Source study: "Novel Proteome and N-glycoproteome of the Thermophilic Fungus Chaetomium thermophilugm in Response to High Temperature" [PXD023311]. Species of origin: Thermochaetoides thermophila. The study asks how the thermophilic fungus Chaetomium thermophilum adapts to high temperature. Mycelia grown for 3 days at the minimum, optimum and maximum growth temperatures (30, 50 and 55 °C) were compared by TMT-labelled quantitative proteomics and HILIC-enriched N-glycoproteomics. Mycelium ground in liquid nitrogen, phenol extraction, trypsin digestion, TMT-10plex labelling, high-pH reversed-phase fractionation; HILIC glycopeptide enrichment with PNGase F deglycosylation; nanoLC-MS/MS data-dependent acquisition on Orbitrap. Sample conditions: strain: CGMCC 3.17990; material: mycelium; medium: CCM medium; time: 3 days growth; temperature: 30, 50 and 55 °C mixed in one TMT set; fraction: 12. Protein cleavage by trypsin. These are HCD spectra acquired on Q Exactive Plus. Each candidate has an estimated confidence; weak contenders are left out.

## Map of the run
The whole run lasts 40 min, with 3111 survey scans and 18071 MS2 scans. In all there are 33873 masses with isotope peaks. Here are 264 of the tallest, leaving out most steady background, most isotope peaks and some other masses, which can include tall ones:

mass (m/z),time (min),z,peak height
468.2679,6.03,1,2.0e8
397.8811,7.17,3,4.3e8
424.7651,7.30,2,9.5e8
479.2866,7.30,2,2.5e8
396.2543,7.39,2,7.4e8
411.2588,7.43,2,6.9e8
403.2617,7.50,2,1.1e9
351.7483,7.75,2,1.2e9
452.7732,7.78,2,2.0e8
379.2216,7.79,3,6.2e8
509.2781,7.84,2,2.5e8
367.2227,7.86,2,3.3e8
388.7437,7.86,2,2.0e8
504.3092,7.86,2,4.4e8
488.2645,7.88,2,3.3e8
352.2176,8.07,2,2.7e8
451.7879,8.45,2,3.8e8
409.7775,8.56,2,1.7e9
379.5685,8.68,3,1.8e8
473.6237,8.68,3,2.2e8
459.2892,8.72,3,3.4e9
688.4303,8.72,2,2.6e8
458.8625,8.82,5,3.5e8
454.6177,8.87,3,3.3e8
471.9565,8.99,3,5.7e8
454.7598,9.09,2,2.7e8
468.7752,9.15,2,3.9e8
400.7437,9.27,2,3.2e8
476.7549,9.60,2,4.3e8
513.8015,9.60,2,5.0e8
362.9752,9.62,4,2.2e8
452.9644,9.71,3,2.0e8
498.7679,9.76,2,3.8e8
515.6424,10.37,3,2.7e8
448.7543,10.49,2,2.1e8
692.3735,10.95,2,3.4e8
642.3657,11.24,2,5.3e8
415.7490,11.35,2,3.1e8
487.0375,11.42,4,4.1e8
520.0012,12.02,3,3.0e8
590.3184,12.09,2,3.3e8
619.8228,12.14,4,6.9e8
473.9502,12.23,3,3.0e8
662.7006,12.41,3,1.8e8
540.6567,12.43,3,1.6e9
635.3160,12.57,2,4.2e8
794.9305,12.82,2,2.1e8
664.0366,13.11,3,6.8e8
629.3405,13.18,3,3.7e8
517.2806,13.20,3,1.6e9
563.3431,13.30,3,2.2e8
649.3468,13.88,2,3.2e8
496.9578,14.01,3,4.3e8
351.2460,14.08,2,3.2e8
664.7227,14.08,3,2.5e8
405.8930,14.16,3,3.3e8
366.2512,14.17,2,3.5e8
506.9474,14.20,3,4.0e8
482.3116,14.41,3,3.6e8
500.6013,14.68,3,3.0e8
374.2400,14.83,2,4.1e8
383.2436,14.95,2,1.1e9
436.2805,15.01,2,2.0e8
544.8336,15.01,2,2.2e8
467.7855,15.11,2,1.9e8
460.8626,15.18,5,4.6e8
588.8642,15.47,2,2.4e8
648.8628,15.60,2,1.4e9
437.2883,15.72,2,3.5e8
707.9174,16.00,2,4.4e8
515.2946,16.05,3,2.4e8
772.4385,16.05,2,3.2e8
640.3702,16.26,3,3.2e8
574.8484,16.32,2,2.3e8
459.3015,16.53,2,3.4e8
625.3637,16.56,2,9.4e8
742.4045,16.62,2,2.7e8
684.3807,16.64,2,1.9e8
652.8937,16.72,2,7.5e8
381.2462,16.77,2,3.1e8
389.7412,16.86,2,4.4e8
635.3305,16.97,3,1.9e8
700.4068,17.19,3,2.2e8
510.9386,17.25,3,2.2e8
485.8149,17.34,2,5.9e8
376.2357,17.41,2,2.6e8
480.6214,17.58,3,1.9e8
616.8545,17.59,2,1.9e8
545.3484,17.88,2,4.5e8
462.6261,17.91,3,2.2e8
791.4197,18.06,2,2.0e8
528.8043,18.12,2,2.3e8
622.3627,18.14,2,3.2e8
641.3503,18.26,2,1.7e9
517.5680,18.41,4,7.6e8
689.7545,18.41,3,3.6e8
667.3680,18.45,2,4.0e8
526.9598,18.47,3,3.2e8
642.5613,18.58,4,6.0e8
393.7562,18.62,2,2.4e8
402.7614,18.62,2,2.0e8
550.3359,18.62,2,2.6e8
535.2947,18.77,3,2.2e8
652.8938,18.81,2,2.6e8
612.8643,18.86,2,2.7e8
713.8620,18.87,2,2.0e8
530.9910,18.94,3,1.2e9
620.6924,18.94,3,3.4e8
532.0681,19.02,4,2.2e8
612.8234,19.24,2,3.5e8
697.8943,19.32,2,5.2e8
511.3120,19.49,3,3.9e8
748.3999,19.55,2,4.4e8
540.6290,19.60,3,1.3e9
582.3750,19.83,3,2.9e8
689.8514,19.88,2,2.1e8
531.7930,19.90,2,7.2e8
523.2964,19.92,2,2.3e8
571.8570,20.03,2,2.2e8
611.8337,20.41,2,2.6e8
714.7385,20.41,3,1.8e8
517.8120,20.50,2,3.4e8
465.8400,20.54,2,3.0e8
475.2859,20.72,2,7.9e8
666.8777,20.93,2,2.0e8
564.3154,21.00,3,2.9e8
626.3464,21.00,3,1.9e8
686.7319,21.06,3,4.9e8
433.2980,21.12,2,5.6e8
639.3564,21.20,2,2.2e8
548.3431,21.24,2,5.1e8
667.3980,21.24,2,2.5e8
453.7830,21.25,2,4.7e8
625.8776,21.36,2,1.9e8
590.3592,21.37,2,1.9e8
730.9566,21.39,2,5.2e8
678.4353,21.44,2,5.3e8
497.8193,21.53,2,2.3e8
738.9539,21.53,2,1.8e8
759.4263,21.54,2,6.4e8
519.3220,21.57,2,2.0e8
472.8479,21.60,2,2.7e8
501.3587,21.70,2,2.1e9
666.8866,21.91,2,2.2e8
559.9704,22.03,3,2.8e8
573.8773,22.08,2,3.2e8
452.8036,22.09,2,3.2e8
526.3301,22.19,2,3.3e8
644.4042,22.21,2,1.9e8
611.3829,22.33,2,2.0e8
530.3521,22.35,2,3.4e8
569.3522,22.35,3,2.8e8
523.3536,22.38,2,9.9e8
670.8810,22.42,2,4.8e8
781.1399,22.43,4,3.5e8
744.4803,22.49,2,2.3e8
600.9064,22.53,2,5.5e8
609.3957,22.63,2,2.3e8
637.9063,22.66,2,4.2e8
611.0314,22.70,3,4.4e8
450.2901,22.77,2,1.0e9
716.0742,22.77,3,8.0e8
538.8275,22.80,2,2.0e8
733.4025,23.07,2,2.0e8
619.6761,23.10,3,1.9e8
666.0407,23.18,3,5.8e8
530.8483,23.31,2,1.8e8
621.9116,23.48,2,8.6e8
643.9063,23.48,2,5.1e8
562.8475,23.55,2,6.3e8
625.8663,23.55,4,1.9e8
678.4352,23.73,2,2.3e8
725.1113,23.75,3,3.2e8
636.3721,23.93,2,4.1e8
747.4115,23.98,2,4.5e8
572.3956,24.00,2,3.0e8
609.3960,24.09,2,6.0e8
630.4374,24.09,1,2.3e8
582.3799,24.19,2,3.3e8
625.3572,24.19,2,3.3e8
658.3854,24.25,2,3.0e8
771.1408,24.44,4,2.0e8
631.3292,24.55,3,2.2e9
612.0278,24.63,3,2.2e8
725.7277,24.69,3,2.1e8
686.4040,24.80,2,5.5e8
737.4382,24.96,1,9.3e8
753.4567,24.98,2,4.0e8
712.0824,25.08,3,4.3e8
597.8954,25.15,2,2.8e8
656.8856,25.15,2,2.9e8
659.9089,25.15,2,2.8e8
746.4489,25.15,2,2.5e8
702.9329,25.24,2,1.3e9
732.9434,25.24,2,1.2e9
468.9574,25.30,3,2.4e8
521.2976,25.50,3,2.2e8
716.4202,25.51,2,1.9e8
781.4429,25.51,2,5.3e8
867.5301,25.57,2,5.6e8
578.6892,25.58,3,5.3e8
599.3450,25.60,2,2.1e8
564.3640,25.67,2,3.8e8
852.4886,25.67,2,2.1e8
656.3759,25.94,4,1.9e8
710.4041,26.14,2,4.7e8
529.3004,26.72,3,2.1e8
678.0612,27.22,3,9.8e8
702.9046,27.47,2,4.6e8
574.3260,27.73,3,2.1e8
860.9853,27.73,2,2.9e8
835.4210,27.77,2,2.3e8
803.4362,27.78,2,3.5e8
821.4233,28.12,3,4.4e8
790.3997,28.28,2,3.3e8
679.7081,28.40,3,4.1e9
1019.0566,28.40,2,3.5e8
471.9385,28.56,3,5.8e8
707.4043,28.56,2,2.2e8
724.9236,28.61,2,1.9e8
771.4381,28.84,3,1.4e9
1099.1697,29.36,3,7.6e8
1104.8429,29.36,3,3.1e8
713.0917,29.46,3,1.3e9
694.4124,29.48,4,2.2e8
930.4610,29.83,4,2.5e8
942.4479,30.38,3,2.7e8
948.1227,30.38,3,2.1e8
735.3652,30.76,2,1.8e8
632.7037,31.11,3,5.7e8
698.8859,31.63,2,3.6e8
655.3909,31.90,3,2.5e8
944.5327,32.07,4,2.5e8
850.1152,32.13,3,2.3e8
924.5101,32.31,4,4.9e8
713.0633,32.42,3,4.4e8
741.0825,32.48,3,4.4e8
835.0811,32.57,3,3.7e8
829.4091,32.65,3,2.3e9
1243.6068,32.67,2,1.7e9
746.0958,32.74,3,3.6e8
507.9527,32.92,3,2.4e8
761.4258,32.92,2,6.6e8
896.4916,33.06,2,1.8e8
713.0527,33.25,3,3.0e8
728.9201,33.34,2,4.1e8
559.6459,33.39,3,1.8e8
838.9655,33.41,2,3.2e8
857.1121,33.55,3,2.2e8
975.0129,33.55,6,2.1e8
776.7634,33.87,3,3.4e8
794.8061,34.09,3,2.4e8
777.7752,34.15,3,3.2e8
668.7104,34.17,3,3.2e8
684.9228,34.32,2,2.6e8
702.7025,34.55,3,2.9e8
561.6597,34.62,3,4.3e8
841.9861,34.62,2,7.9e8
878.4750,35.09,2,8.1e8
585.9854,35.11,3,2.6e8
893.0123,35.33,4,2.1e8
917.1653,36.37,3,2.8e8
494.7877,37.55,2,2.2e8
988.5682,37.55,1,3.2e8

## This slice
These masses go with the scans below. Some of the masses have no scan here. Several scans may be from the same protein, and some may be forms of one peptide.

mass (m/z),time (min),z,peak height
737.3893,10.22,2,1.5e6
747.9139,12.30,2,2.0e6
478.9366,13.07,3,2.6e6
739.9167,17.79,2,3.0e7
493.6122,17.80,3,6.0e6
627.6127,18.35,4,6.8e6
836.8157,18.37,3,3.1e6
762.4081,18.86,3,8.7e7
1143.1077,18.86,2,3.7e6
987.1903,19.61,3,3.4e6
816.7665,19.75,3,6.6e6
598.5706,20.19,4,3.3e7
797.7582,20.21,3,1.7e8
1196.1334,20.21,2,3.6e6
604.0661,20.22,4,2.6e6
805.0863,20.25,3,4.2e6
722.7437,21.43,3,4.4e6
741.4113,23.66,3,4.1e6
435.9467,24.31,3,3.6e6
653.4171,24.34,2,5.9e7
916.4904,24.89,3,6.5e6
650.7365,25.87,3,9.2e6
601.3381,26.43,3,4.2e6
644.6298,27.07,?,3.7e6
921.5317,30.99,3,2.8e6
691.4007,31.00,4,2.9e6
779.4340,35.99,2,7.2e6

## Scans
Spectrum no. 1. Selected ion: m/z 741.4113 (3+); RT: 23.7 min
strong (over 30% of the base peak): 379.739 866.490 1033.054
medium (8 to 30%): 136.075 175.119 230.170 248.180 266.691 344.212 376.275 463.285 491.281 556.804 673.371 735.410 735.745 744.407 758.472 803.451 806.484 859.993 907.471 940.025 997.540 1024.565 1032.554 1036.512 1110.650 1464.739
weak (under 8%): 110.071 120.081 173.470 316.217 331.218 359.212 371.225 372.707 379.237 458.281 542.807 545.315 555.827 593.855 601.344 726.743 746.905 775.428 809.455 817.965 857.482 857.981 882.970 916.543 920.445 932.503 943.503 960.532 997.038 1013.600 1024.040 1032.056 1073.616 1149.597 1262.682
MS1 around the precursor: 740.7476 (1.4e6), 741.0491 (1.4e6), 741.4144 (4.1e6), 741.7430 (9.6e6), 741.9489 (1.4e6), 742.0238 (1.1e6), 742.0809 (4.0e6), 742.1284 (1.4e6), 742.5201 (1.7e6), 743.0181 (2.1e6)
Peptide: [TMT6plex]-EVSQAYEILSDPEK[TMT6plex]R (high, 90%)
Protein: J domain-containing protein (CTHT_0065710, G0SGB3, Chaetomium thermophilum)
Ions assigned: 175.119 [y1], 266.691 [y2^2+], 758.472 [y4], 379.739 [y4^2+], 960.532 [y6], 1073.616 [y7], 593.855 [y8^2+], 775.428 [y11^2+], 882.970 [y13^2+], 932.503 [y14^2+], 359.212 [b1], 458.281 [b2], 545.315 [b3], 673.371 [b4], 744.407 [b5], 907.471 [b6], 1036.512 [b7], 1149.597 [b8], 1262.682 [b9], 1464.739 [b11], 371.225 [y4-17^2+], 943.503 [y6-17], 735.410 [prec-18^3+], 136.075 [immonium Y], 230.170 [intact tag], 735.745 [prec-18^3+ isotope]

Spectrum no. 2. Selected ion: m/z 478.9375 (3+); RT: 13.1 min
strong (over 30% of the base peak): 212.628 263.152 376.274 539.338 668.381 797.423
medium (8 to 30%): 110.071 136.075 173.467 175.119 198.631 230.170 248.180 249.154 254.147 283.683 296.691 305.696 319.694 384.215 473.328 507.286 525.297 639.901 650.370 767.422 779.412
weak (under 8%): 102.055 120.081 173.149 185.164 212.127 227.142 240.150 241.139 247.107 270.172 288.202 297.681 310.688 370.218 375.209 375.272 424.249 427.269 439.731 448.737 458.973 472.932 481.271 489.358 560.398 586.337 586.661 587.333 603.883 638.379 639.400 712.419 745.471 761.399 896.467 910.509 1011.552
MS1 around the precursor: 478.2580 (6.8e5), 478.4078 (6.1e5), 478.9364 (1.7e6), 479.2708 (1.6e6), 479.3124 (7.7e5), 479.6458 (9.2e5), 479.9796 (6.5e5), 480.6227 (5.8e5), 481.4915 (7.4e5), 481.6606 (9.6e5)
Peptide: [TMT6plex]-H[Carbamidomethyl]TLEEYK[TMT6plex] (high, 90%)
Protein: Rho GDP-dissociation inhibitor-like protein (CTHT_0036910, G0S7N0, Chaetomium thermophilum)
Ions assigned: 376.274 [y1], 539.338 [y2], 270.172 [y2^2+], 668.381 [y3], 797.423 [y4], 910.509 [y5], 1011.552 [y6], 424.249 [b1], 212.628 [b1^2+], 525.297 [b2], 263.152 [b2^2+], 638.379 [b3], 319.694 [b3^2+], 767.422 [b4], 384.215 [b4^2+], 896.467 [b5], 448.737 [b5^2+], 650.370 [y3-18], 779.412 [y4-18], 507.286 [b2-18], 254.147 [b2-18^2+], 310.688 [b3-18^2+], 375.209 [b4-18^2+], 439.731 [b5-18^2+], 472.932 [prec-18^3+], 102.055 [immonium E], 110.071 [immonium H], 136.075 [immonium Y], 230.170 [intact tag]

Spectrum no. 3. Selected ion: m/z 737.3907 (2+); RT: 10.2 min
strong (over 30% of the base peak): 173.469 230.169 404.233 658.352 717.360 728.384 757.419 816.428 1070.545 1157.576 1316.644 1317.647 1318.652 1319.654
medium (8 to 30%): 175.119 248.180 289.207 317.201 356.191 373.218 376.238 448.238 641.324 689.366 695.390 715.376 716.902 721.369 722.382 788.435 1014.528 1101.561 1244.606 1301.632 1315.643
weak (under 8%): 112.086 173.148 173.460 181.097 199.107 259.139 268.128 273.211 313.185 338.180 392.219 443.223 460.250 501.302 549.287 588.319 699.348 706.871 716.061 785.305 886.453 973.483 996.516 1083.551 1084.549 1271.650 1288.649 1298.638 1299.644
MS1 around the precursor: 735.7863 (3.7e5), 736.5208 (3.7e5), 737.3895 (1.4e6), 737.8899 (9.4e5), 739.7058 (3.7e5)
Peptide: [TMT6plex]-SSPSEVPTSPTR (very high, 99%)
Protein: Leucine rich repeat domain-containing protein (CTHT_0069340, G0SHA7, Chaetomium thermophilum)
Ions assigned: 175.119 [y1], 373.218 [y3], 460.250 [y4], 658.352 [y6], 757.419 [y7], 886.453 [y8], 1070.545 [y10], 1157.576 [y11], 317.201 [b1], 404.233 [b2], 588.319 [b4], 717.360 [b5], 816.428 [b6], 1014.528 [b8], 1101.561 [b9], 259.139 [y2-17], 356.191 [y3-17], 443.223 [y4-17], 641.324 [y6-17], 699.348 [b5-18], 996.516 [b8-18], 1083.551 [b9-18], 289.207 [a1], 376.238 [a2], 689.366 [a5], 788.435 [a6], 728.384 [prec-18^2+], 181.097 [int. PT-18], 199.107 [int. PT], 112.086 [immonium R-17], 230.169 [intact tag]

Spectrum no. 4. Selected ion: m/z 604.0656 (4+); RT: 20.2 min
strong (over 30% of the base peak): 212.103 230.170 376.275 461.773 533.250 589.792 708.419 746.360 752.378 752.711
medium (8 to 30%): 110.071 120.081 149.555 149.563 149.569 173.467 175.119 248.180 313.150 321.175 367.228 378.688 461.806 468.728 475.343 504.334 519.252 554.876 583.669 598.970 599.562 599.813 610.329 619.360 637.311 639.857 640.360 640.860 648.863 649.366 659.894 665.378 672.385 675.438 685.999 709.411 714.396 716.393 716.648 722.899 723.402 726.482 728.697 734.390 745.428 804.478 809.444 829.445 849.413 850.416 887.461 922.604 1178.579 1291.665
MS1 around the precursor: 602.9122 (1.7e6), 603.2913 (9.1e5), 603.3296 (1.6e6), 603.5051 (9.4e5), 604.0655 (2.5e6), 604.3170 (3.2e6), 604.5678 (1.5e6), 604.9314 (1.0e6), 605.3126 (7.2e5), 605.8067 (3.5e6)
Peptide: [TMT6plex]-GK[TMT6plex]YDVTSSFVDDDQK[TMT6plex], carrying a sodium ion in place of a proton (+21.982 Da) at an undetermined site (low, 40%) / other (low, 60%)
Protein: Rho GDP-dissociation inhibitor-like protein (CTHT_0036910, G0S7N0, Chaetomium thermophilum), if the peptide is right
Ions assigned: 376.275 [y1], 504.334 [y2], 321.175 [y3^2+], 378.688 [y4^2+], 746.360 [y11^2+], 461.773 [b4^2+], 648.863 [b8^2+], 829.445 [b11^2+], 639.857 [b8-18^2+], 599.562 [prec-18^4+], 599.813 [prec-17^4+], 120.081 [immonium F], 230.170 [intact tag], 649.366 [b8^2+ isotope]

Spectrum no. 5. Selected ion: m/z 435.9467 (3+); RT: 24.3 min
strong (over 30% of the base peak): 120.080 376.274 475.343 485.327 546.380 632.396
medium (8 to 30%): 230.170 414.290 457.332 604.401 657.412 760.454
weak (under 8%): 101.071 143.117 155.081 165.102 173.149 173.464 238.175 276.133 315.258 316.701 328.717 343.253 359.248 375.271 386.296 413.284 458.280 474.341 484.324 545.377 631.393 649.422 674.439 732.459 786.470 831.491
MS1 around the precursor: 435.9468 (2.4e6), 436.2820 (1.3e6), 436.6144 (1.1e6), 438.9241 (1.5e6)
Peptide: [TMT6plex]-LAAFQAVK[TMT6plex] (very high, 99%)
Protein: Ribose-5-phosphate isomerase (CTHT_0031680, G0S4N8, Chaetomium thermophilum)
Ions assigned: 376.274 [y1], 475.343 [y2], 238.175 [y2^2+], 546.380 [y3], 674.439 [y4], 343.253 [b1], 414.290 [b2], 485.327 [b3], 632.396 [b4], 760.454 [b5], 831.491 [b6], 359.248 [y1-17], 657.412 [y4-17], 315.258 [a1], 386.296 [a2], 457.332 [a3], 604.401 [a4], 732.459 [a5], 276.133 [int. FQ], 101.071 [immonium Q], 120.080 [immonium F], 230.170 [intact tag]

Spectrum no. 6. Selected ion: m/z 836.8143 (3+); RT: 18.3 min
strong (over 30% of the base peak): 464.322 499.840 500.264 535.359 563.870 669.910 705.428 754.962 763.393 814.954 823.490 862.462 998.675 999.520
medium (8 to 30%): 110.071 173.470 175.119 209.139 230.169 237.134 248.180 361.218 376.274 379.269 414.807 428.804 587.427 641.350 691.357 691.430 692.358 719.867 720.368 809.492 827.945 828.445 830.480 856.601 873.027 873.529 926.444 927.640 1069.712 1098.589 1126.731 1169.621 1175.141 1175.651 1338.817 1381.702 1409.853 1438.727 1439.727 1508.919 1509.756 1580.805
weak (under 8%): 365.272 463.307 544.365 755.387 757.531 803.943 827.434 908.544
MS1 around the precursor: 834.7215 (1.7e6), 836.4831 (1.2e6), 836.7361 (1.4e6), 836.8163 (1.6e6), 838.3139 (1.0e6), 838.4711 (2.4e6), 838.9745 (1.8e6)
Peptide: [TMT6plex]-K[TMT6plex]GLVAAAGPDAVHVATTESVR picked at isotope +1 (very high, 99%)
Protein: Nucleoporin NUP159 (NUP159, G0SBS8, Chaetomium thermophilum)
Ions assigned: 175.119 [y1], 361.218 [y3], 692.358 [y6], 763.393 [y7], 862.462 [y8], 999.520 [y9], 500.264 [y9^2+], 1098.589 [y10], 1169.621 [y11], 1381.702 [y13], 691.357 [y13^2+], 1438.727 [y14], 719.867 [y14^2+], 1509.756 [y15], 755.387 [y15^2+], 1580.805 [y16], 587.427 [b1], 757.531 [b3], 379.269 [b3^2+], 856.601 [b4], 428.804 [b4^2+], 927.640 [b5], 464.322 [b5^2+], 998.675 [b6], 499.840 [b6^2+], 1069.712 [b7], 535.359 [b7^2+], 1126.731 [b8], 563.870 [b8^2+], 1338.817 [b10], 669.910 [b10^2+], 1409.853 [b11], 705.428 [b11^2+], 1508.919 [b12], 754.962 [b12^2+], 823.490 [b13^2+], 873.027 [b14^2+], 908.544 [b15^2+], 830.480 [prec-18^3+], 209.139 [int. VH-28], 237.134 [int. VH], 110.071 [immonium H], 230.169 [intact tag], 720.368 [y14^2+ isotope], 873.529 [b14^2+ isotope], 1439.727 [y14 isotope]

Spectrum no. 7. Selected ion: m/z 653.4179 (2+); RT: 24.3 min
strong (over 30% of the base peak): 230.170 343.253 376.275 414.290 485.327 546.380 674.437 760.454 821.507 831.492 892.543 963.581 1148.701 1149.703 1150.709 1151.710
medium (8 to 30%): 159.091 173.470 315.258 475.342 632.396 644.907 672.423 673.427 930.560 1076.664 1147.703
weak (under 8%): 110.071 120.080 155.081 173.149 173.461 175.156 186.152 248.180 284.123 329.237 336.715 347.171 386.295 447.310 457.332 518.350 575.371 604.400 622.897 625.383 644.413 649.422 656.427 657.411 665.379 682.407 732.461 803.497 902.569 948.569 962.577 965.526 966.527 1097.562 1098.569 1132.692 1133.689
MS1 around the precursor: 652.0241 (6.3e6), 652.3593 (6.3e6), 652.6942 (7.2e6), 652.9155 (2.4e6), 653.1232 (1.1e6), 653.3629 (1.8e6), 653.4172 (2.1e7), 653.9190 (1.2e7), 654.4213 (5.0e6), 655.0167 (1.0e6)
The same neutral mass as scan 5, in a different charge state and at about the same time. Shared peaks include scan 5's b3, b4, b5, b6, y1, y2, y3 and y4.
Peptide: [TMT6plex]-LAAFQAVK[TMT6plex] (very high, 99%)
Protein: Ribose-5-phosphate isomerase (CTHT_0031680, G0S4N8, Chaetomium thermophilum)
Ions assigned: 376.275 [y1], 475.342 [y2], 546.380 [y3], 674.437 [y4], 821.507 [y5], 892.543 [y6], 963.581 [y7], 343.253 [b1], 414.290 [b2], 485.327 [b3], 632.396 [b4], 760.454 [b5], 831.492 [b6], 930.560 [b7], 656.427 [y4-18], 657.411 [y4-17], 315.258 [a1], 386.295 [a2], 457.332 [a3], 604.400 [a4], 732.461 [a5], 803.497 [a6], 902.569 [a7], 644.413 [prec-18^2+], 644.907 [prec-17^2+], 347.171 [int. AFQ], 120.080 [immonium F], 230.170 [intact tag]

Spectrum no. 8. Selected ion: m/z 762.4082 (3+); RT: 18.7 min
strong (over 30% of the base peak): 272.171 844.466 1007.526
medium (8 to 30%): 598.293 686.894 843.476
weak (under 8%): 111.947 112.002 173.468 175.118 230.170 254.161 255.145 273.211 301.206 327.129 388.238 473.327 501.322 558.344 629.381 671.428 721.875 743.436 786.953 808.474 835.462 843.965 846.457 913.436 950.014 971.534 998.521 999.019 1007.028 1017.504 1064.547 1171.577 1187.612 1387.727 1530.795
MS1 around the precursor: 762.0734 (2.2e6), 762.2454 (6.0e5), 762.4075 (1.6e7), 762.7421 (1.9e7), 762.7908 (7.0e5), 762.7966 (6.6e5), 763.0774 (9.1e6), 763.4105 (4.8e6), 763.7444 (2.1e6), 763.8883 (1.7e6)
Peptide: [TMT6plex]-ASLGLGN[Deamidated]GK[TMT6plex]DLSDPNDPR (very high, 98%)
Protein: Rho GDP-dissociation inhibitor-like protein (CTHT_0036910, G0S7N0, Chaetomium thermophilum)
Ions assigned: 175.118 [y1], 272.171 [y2], 598.293 [y5], 913.436 [y8], 721.875 [y11^2+], 301.206 [b1], 388.238 [b2], 501.322 [b3], 558.344 [b4], 671.428 [b5], 843.476 [b7], 629.381 [b9^2+], 686.894 [b10^2+], 743.436 [b11^2+], 786.953 [b12^2+], 844.466 [b13^2+], 950.014 [b15^2+], 1007.526 [b16^2+], 254.161 [y2-18], 255.145 [y2-17], 835.462 [b13-18^2+], 998.521 [b16-18^2+], 999.019 [b16-17^2+], 273.211 [a1], 473.327 [a3], 327.129 [int. DPN], 230.170 [intact tag]

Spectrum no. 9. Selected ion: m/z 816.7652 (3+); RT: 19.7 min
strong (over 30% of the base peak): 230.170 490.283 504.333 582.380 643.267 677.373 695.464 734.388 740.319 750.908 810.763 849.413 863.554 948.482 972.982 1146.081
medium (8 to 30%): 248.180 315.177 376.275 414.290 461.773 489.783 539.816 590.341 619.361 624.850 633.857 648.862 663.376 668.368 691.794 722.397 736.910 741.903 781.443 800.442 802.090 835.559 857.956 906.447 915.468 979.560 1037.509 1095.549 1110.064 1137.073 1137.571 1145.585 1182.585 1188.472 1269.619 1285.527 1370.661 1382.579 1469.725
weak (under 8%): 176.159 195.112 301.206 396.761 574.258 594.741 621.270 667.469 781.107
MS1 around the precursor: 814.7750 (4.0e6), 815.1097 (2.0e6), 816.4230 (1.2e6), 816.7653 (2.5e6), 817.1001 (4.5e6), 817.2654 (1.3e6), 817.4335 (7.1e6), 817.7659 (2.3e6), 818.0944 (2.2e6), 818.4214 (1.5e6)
Peptide: [TMT6plex]-GK[TMT6plex]YD[Carbamidomethyl]VTSSFVDDDQK[TMT6plex] (moderate, 70%) / other (very low, 30%)
Protein: Rho GDP-dissociation inhibitor-like protein (CTHT_0036910, G0S7N0, Chaetomium thermophilum), if the peptide is right
Ions assigned: 376.275 [y1], 504.333 [y2], 619.361 [y3], 734.388 [y4], 849.413 [y5], 948.482 [y6], 1095.549 [y7], 1182.585 [y8], 1269.619 [y9], 1370.661 [y10], 1469.725 [y11], 979.560 [b4], 490.283 [b4^2+], 539.816 [b5^2+], 590.341 [b6^2+], 633.857 [b7^2+], 677.373 [b8^2+], 750.908 [b9^2+], 800.442 [b10^2+], 857.956 [b11^2+], 915.468 [b12^2+], 972.982 [b13^2+], 624.850 [b7-18^2+], 668.368 [b8-18^2+], 741.903 [b9-18^2+], 810.763 [prec-18^3+], 230.170 [intact tag]

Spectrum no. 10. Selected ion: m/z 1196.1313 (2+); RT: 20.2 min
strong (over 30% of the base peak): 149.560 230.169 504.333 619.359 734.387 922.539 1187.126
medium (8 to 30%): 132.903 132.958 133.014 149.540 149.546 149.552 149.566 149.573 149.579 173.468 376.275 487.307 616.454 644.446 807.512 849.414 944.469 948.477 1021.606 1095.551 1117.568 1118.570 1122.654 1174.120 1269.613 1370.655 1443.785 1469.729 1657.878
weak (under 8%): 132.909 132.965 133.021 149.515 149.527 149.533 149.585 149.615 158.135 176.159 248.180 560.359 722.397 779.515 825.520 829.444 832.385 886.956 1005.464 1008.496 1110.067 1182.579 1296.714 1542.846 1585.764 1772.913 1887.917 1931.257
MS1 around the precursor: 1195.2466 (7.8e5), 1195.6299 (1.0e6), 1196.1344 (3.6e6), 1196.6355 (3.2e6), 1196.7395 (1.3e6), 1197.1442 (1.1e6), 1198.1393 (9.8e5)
Peptide: [TMT6plex]-GK[TMT6plex]YDVTSSFVDDDQK[TMT6plex] (very high, 99%)
Protein: Rho GDP-dissociation inhibitor-like protein (CTHT_0036910, G0S7N0, Chaetomium thermophilum)
Ions assigned: 376.275 [y1], 504.333 [y2], 619.359 [y3], 734.387 [y4], 849.414 [y5], 948.477 [y6], 1095.551 [y7], 1182.579 [y8], 1269.613 [y9], 1370.655 [y10], 1469.729 [y11], 644.446 [b2], 807.512 [b3], 922.539 [b4], 1021.606 [b5], 1122.654 [b6], 1296.714 [b8], 1443.785 [b9], 722.397 [b9^2+], 1542.846 [b10], 1657.878 [b11], 829.444 [b11^2+], 1772.913 [b12], 886.956 [b12^2+], 1887.917 [b13], 944.469 [b13^2+], 1008.496 [b14^2+], 487.307 [y2-17], 832.385 [y5-17], 616.454 [a2], 779.515 [a3], 1187.126 [prec-18^2+], 230.169 [intact tag]

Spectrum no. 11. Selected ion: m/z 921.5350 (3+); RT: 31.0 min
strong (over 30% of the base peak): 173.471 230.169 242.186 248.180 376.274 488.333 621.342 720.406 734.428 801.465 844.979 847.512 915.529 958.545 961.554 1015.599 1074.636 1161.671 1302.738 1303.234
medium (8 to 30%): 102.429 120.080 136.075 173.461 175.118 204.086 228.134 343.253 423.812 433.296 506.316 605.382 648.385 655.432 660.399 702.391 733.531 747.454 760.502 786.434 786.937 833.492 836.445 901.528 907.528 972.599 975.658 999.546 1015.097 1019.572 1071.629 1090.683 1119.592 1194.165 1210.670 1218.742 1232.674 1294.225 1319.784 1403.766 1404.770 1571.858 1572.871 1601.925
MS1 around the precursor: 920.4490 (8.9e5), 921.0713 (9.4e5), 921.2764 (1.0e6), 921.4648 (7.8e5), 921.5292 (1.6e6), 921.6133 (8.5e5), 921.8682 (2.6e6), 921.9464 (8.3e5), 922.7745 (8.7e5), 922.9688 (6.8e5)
Peptide: [TMT6plex]-LYDLLNISPNATQDEIK[TMT6plex]K[TMT6plex] (very high, 99%)
Protein: J domain-containing protein (CTHT_0065710, G0SGB3, Chaetomium thermophilum)
Ions assigned: 376.274 [y1], 733.531 [y2], 423.812 [y3^2+], 975.658 [y4], 488.333 [y4^2+], 1090.683 [y5], 1218.742 [y6], 1319.784 [y7], 660.399 [y7^2+], 1601.925 [y10], 801.465 [y10^2+], 844.979 [y11^2+], 901.528 [y12^2+], 958.545 [y13^2+], 1071.629 [y15^2+], 1210.670 [y17^2+], 343.253 [b1], 506.316 [b2], 621.342 [b3], 734.428 [b4], 847.512 [b5], 961.554 [b6], 1074.636 [b7], 1161.671 [b8], 1194.165 [b17^2+], 915.529 [prec-18^3+], 228.134 [int. LN], 136.075 [immonium Y], 230.169 [intact tag]

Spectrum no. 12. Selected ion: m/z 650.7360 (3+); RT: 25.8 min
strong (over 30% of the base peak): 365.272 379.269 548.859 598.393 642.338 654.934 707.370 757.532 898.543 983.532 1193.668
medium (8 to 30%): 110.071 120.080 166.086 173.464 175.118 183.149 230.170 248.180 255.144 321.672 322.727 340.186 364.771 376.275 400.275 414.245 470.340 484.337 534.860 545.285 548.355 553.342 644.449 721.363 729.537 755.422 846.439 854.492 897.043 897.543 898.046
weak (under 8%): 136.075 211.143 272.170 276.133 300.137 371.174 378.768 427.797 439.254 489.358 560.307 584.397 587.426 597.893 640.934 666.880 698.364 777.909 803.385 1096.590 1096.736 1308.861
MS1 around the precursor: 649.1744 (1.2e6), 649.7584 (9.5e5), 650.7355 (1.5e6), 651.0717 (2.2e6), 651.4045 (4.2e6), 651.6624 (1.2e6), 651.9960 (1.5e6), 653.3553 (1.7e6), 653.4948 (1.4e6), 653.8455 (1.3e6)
Peptide: [TMT6plex]-K[TMT6plex]GIPIEVLPMAAPR (very high, 99%)
Protein: Ribose-5-phosphate isomerase (CTHT_0031680, G0S4N8, Chaetomium thermophilum)
Ions assigned: 175.118 [y1], 272.170 [y2], 414.245 [y4], 545.285 [y5], 642.338 [y6], 321.672 [y6^2+], 755.422 [y7], 854.492 [y8], 983.532 [y9], 1193.668 [y11], 587.426 [b1], 644.449 [b2], 322.727 [b2^2+], 757.532 [b3], 379.269 [b3^2+], 427.797 [b4^2+], 484.337 [b5^2+], 548.859 [b6^2+], 598.393 [b7^2+], 1308.861 [b8], 654.934 [b8^2+], 255.144 [y2-17], 729.537 [a3], 183.149 [int. IP-28], 211.143 [int. IP], 300.137 [int. PMA], 340.186 [int. PIE], 371.174 [int. PMAA], 439.254 [int. PIEV], 230.170 [intact tag]

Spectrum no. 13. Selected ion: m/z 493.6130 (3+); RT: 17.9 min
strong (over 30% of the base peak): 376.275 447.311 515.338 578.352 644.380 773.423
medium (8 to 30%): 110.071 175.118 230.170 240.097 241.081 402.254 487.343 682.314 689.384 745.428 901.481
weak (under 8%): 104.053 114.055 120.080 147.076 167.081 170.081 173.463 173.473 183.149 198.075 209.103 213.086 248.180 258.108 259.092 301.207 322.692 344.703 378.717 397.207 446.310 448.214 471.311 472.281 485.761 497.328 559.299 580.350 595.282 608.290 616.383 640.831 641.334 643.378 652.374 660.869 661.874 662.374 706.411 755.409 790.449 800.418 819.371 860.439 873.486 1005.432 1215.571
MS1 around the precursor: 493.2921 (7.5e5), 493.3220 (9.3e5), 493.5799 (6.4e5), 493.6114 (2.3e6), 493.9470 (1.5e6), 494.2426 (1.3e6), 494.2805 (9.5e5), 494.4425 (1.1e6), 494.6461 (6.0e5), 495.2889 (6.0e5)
Peptide: [TMT6plex]-ATIEEQMAK[TMT6plex] (very high, 99%)
Protein: Guanylate kinase (CTHT_0035690, G0S705, Chaetomium thermophilum)
Ions assigned: 376.275 [y1], 447.311 [y2], 578.352 [y3], 706.411 [y4], 301.207 [b1], 402.254 [b2], 515.338 [b3], 644.380 [b4], 773.423 [b5], 901.481 [b6], 689.384 [y4-17], 497.328 [b3-18], 755.409 [b5-18], 487.343 [a3], 616.383 [a4], 745.428 [a5], 873.486 [a6], 240.097 [int. EQ-18], 241.081 [int. EE-18], 258.108 [int. EQ], 259.092 [int. EE], 104.053 [immonium M], 230.170 [intact tag]

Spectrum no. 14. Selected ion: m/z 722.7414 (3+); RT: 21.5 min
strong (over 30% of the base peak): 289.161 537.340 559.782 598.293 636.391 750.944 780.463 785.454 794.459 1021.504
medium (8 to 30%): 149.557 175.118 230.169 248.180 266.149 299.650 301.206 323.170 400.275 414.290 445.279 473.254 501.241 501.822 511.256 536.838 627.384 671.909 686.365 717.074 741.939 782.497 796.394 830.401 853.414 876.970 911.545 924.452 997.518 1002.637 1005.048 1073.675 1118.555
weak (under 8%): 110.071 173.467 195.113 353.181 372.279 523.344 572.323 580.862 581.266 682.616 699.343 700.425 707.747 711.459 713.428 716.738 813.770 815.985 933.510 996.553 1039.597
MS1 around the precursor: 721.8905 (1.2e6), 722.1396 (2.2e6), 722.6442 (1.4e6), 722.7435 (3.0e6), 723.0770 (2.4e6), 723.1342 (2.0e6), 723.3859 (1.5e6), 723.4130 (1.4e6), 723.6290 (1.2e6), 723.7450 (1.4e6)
Peptide: [TMT6plex]-ALPLSAEQLAQQNELRR (moderate, 75%) / other (very low, 25%)
Protein: Nucleoporin NUP159 (NUP159, G0SBS8, Chaetomium thermophilum), if the peptide is right
Ions assigned: 175.118 [y1], 876.970 [y15^2+], 933.510 [y16^2+], 301.206 [b1], 414.290 [b2], 711.459 [b5], 782.497 [b6], 911.545 [b7], 1039.597 [b8], 996.553 [b16^2+], 997.518 [y8-17], 716.738 [prec-18^3+], 717.074 [prec-17^3+], 230.169 [intact tag]

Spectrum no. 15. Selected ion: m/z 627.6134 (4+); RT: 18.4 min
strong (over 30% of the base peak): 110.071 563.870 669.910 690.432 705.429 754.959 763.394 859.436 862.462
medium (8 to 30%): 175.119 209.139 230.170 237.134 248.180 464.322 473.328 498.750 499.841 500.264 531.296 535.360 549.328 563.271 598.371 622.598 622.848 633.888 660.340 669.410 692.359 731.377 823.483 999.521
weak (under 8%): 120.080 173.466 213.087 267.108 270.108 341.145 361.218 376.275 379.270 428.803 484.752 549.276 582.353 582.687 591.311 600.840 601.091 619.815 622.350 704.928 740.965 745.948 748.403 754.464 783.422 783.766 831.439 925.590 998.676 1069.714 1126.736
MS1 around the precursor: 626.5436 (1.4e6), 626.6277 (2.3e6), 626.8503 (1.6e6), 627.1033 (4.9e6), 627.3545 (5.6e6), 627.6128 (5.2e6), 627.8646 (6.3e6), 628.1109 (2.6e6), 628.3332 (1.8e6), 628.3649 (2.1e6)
Peptide: [TMT6plex]-K[TMT6plex]GLVAAAGPDAVHVATTESVR (very high, 99%)
Protein: Nucleoporin NUP159 (NUP159, G0SBS8, Chaetomium thermophilum)
Ions assigned: 175.119 [y1], 361.218 [y3], 591.311 [y5], 692.359 [y6], 763.394 [y7], 862.462 [y8], 999.521 [y9], 500.264 [y9^2+], 379.270 [b3^2+], 428.803 [b4^2+], 464.322 [b5^2+], 998.676 [b6], 499.841 [b6^2+], 1069.714 [b7], 535.360 [b7^2+], 1126.736 [b8], 563.870 [b8^2+], 669.910 [b10^2+], 705.429 [b11^2+], 754.959 [b12^2+], 549.328 [b13^3+], 582.353 [b14^3+], 209.139 [int. VH-28], 213.087 [int. PD], 237.134 [int. VH], 270.108 [int. GPD], 341.145 [int. AGPD], 110.071 [immonium H], 230.170 [intact tag], 582.687 [b14^3+ isotope]

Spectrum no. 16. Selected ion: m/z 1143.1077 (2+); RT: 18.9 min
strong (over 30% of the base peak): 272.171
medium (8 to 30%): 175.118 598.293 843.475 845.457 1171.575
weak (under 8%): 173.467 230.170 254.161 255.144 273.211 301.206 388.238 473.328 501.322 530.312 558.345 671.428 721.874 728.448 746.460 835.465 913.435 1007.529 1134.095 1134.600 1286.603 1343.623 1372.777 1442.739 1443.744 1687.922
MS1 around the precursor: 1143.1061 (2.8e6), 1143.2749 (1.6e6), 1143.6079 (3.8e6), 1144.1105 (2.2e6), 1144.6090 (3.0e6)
Same neutral mass as scan 8, at another charge and at about the same time. Recurring here: that scan's b5, b7, b16^2+, y1, y2, y5, y8 and y11^2+.
Peptide: [TMT6plex]-ASLGLGN[Deamidated]GK[TMT6plex]DLSDPNDPR (very high, 99%)
Protein: Rho GDP-dissociation inhibitor-like protein (CTHT_0036910, G0S7N0, Chaetomium thermophilum)
Ions assigned: 175.118 [y1], 272.171 [y2], 598.293 [y5], 913.435 [y8], 1442.739 [y11], 721.874 [y11^2+], 301.206 [b1], 388.238 [b2], 501.322 [b3], 558.345 [b4], 671.428 [b5], 728.448 [b6], 843.475 [b7], 1372.777 [b10], 1687.922 [b13], 1007.529 [b16^2+], 254.161 [y2-18], 255.144 [y2-17], 835.465 [b13-18^2+], 273.211 [a1], 473.328 [a3], 1134.095 [prec-18^2+], 1134.600 [prec-17^2+], 530.312 [int. N[Deamidated]GK[TMT6plex]], 230.170 [intact tag], 1443.744 [y11 isotope]

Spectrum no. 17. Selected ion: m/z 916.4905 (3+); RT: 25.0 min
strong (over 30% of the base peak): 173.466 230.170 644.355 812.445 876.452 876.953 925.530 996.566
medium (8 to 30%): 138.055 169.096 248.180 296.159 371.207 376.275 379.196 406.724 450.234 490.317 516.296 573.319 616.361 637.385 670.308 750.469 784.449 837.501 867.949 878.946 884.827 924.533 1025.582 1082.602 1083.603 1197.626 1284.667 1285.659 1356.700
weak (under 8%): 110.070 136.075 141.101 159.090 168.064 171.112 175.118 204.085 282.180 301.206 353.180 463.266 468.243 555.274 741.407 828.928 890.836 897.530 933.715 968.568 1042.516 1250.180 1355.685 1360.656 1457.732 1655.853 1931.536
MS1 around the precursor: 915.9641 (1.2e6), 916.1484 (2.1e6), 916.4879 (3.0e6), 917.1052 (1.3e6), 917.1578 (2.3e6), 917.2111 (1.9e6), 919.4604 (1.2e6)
Peptide: unidentified

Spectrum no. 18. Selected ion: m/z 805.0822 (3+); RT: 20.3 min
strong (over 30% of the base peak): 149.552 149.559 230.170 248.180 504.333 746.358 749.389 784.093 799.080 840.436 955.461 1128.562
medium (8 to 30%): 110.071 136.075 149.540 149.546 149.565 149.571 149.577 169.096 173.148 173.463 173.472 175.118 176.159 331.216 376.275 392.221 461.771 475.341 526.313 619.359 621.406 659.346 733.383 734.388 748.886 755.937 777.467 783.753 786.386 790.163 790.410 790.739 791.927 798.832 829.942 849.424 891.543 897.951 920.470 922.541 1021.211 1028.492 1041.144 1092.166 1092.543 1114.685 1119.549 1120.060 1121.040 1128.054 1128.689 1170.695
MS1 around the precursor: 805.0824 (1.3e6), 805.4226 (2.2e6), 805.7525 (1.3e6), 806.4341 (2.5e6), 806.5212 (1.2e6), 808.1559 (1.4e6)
Peptide: no peptide assigned

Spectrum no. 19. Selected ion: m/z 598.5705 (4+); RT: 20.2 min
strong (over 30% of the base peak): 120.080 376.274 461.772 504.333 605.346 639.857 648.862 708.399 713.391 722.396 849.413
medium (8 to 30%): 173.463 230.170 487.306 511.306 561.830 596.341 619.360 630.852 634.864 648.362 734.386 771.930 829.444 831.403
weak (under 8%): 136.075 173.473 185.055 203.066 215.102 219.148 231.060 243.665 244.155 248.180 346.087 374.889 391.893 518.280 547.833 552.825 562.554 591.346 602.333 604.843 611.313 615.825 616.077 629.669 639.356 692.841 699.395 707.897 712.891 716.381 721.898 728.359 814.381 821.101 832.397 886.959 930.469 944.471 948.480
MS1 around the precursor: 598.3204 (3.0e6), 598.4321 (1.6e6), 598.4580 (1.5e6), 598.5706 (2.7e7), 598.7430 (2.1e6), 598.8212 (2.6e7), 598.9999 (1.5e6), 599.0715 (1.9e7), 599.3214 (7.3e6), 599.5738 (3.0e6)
The same neutral mass as scan 10, at another charge and at about the same time. Recurring here: scan 10's b12^2+, b13^2+, y1, y2, y3, y4, y5 and y6.
Peptide: [TMT6plex]-GK[TMT6plex]YDVTSSFVDDDQK[TMT6plex] (very high, 99%)
Protein: Rho GDP-dissociation inhibitor-like protein (CTHT_0036910, G0S7N0, Chaetomium thermophilum)
Ions assigned: 376.274 [y1], 504.333 [y2], 619.360 [y3], 734.386 [y4], 849.413 [y5], 948.480 [y6], 461.772 [b4^2+], 511.306 [b5^2+], 561.830 [b6^2+], 605.346 [b7^2+], 648.862 [b8^2+], 722.396 [b9^2+], 771.930 [b10^2+], 829.444 [b11^2+], 886.959 [b12^2+], 944.471 [b13^2+], 487.306 [y2-17], 244.155 [y2-17^2+], 602.333 [y3-17], 716.381 [y4-18], 831.403 [y5-18], 930.469 [y6-18], 552.825 [b6-18^2+], 596.341 [b7-18^2+], 639.857 [b8-18^2+], 713.391 [b9-18^2+], 203.066 [int. DD-28], 215.102 [int. DV], 231.060 [int. DD], 346.087 [int. DDD], 120.080 [immonium F], 136.075 [immonium Y], 230.170 [intact tag]

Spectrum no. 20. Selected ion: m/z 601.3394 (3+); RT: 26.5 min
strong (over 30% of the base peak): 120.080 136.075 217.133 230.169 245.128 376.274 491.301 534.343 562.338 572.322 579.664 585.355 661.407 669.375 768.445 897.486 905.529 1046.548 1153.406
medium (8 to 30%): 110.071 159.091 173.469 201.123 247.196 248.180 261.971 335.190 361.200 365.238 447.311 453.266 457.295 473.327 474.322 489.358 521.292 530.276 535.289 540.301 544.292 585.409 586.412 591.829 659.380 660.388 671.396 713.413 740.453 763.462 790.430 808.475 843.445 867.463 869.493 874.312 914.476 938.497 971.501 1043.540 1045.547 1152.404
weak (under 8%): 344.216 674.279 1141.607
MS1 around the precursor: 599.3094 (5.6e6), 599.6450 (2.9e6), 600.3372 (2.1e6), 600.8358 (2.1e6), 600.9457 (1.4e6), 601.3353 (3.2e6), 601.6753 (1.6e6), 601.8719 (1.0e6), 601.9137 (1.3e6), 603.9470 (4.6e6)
Peptide: [TMT6plex]-LNDPVEPFVADK[TMT6plex] (very high, 99%)
Protein: Nucleoporin NUP159 (NUP159, G0SBS8, Chaetomium thermophilum)
Ions assigned: 376.274 [y1], 491.301 [y2], 562.338 [y3], 661.407 [y4], 808.475 [y5], 905.529 [y6], 453.266 [y6^2+], 457.295 [b2], 572.322 [b3], 669.375 [b4], 768.445 [b5], 897.486 [b6], 1141.607 [b8], 740.453 [a5], 869.493 [a6], 217.133 [int. PF-28], 245.128 [int. PF], 120.080 [immonium F], 230.169 [intact tag]

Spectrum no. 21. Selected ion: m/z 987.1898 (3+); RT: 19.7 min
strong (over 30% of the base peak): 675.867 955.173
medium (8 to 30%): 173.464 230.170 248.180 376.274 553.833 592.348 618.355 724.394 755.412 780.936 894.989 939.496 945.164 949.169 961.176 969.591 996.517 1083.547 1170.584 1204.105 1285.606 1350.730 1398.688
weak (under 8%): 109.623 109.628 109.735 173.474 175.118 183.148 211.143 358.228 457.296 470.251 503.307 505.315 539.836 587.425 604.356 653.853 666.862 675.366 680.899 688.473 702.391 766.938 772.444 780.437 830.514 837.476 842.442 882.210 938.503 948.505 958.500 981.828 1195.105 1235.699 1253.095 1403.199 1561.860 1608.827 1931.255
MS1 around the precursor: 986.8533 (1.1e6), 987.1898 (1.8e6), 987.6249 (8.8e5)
Peptide: [TMT6plex]-K[TMT6plex]TPGYTEDPIIDSSGPSYSEK[TMT6plex] picked at isotope +1 (very high, 99%)
Protein: Leucine rich repeat domain-containing protein (CTHT_0069340, G0SHA7, Chaetomium thermophilum)
Ions assigned: 376.274 [y1], 505.315 [y2], 592.348 [y3], 755.412 [y4], 842.442 [y5], 939.496 [y6], 470.251 [y6^2+], 996.517 [y7], 1083.547 [y8], 1170.584 [y9], 1285.606 [y10], 1398.688 [y11], 1608.827 [y13], 587.425 [b1], 688.473 [b2], 503.307 [b5^2+], 553.833 [b6^2+], 1235.699 [b7], 618.355 [b7^2+], 1350.730 [b8], 675.867 [b8^2+], 724.394 [b9^2+], 780.936 [b10^2+], 837.476 [b11^2+], 894.989 [b12^2+], 938.503 [b13^2+], 666.862 [b8-18^2+], 183.148 [int. PI-28], 211.143 [int. PI], 230.170 [intact tag]

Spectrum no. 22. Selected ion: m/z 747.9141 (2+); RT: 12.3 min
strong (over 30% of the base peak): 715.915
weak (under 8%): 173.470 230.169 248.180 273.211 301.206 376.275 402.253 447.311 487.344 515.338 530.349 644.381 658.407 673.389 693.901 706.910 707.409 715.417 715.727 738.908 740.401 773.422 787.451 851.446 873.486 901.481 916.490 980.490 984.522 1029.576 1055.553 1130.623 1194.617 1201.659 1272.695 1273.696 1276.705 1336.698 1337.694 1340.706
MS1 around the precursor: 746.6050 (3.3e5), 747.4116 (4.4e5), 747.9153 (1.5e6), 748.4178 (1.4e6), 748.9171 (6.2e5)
Compared with scan 13, this peptide measures about 16.00 Da heavier. The peaks in common include scan 13's b1, b2, b3, b4, b5, b6, y1 and y2.
Peptide: [TMT6plex]-ATIEEQM[Oxidation]AK[TMT6plex] (very high, 99%)
Protein: Guanylate kinase (CTHT_0035690, G0S705, Chaetomium thermophilum)
Ions assigned: 376.275 [y1], 447.311 [y2], 851.446 [y5], 980.490 [y6], 1194.617 [y8], 301.206 [b1], 402.253 [b2], 515.338 [b3], 644.381 [b4], 773.422 [b5], 901.481 [b6], 530.349 [y3-64], 658.407 [y4-64], 787.451 [y5-64], 916.490 [y6-64], 1029.576 [y7-64], 1130.623 [y8-64], 984.522 [b7-64], 1055.553 [b8-64], 273.211 [a1], 487.344 [a3], 873.486 [a6], 715.915 [prec-64^2+], 738.908 [prec-18^2+], 230.169 [intact tag]

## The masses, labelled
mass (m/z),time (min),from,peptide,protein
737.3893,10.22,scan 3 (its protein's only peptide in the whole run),[TMT6plex]-SSPSEVPTSPTR,Leucine rich repeat domain-containing protein (G0SHA7) (rests on one peptide)
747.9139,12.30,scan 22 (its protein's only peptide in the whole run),[TMT6plex]-ATIEEQM[Oxidation]AK[TMT6plex],Guanylate kinase (G0S705) (rests on one peptide)
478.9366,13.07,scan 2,[TMT6plex]-H[Carbamidomethyl]TLEEYK[TMT6plex],Rho GDP-dissociation inhibitor-like protein (G0S7N0)
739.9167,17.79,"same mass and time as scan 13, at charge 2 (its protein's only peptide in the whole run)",[TMT6plex]-ATIEEQMAK[TMT6plex],Guanylate kinase (G0S705) (rests on one peptide)
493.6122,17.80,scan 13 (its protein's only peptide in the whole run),[TMT6plex]-ATIEEQMAK[TMT6plex],Guanylate kinase (G0S705) (rests on one peptide)
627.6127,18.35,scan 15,[TMT6plex]-K[TMT6plex]GLVAAAGPDAVHVATTESVR,NUP159
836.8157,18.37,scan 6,[TMT6plex]-K[TMT6plex]GLVAAAGPDAVHVATTESVR picked at isotope +1,NUP159
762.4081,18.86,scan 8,[TMT6plex]-ASLGLGN[Deamidated]GK[TMT6plex]DLSDPNDPR,Rho GDP-dissociation inhibitor-like protein (G0S7N0)
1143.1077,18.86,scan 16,[TMT6plex]-ASLGLGN[Deamidated]GK[TMT6plex]DLSDPNDPR,Rho GDP-dissociation inhibitor-like protein (G0S7N0)
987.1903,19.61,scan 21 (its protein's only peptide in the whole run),[TMT6plex]-K[TMT6plex]TPGYTEDPIIDSSGPSYSEK[TMT6plex] picked at isotope +1,Leucine rich repeat domain-containing protein (G0SHA7) (rests on one peptide)
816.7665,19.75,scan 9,[TMT6plex]-GK[TMT6plex]YD[Carbamidomethyl]VTSSFVDDDQK[TMT6plex] (uncertain),"Rho GDP-dissociation inhibitor-like protein (G0S7N0), if the peptide is right"
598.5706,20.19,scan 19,[TMT6plex]-GK[TMT6plex]YDVTSSFVDDDQK[TMT6plex],Rho GDP-dissociation inhibitor-like protein (G0S7N0)
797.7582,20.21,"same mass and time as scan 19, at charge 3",[TMT6plex]-GK[TMT6plex]YDVTSSFVDDDQK[TMT6plex],Rho GDP-dissociation inhibitor-like protein (G0S7N0)
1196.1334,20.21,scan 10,[TMT6plex]-GK[TMT6plex]YDVTSSFVDDDQK[TMT6plex],Rho GDP-dissociation inhibitor-like protein (G0S7N0)
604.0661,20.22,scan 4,"[TMT6plex]-GK[TMT6plex]YDVTSSFVDDDQK[TMT6plex] and a sodium ion in place of a proton (+21.982 Da), position not fixed by the fragments (only a guess)","Rho GDP-dissociation inhibitor-like protein (G0S7N0), if the peptide is right"
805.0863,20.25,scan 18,unknown,-
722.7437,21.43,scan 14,[TMT6plex]-ALPLSAEQLAQQNELRR (uncertain),"NUP159, if the peptide is right"
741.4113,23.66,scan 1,[TMT6plex]-EVSQAYEILSDPEK[TMT6plex]R,J domain-containing protein (G0SGB3)
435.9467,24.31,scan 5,[TMT6plex]-LAAFQAVK[TMT6plex],Ribose-5-phosphate isomerase (G0S4N8)
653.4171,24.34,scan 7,[TMT6plex]-LAAFQAVK[TMT6plex],Ribose-5-phosphate isomerase (G0S4N8)
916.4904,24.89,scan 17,unknown,-
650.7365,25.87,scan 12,[TMT6plex]-K[TMT6plex]GIPIEVLPMAAPR,Ribose-5-phosphate isomerase (G0S4N8)
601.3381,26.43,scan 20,[TMT6plex]-LNDPVEPFVADK[TMT6plex],NUP159
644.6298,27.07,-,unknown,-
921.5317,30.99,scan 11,[TMT6plex]-LYDLLNISPNATQDEIK[TMT6plex]K[TMT6plex],J domain-containing protein (G0SGB3)
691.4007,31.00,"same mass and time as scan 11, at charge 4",[TMT6plex]-LYDLLNISPNATQDEIK[TMT6plex]K[TMT6plex],J domain-containing protein (G0SGB3)
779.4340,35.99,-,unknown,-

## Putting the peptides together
- Scans 1 and 11: 2 peptides of J domain-containing protein (CTHT_0065710, G0SGB3, Chaetomium thermophilum). These scans cover residues 7-24 and 50-64 of its 374 residues.
- Scans 2, 8, 10, 16 and 19: 3 peptides of Rho GDP-dissociation inhibitor-like protein (CTHT_0036910, G0S7N0, Chaetomium thermophilum). These scans cover residues 24-30, 68-85 and 196-210 of its 225 residues. Scans 4 and 9 may belong here too.
- Scans 3 and 21: 2 peptides of Leucine rich repeat domain-containing protein (CTHT_0069340, G0SHA7, Chaetomium thermophilum). These scans cover residues 595-615 and 671-682 of its 903 residues.
- Scans 5, 7 and 12: 2 peptides of Ribose-5-phosphate isomerase (CTHT_0031680, G0S4N8, Chaetomium thermophilum). These scans cover residues 25-32 and 156-169 of its 283 residues.
- Scans 6, 15 and 20: 2 peptides of Nucleoporin NUP159 (NUP159, G0SBS8, Chaetomium thermophilum). These scans cover residues 63-83 and 300-311 of its 1481 residues. Scan 14 may belong here too.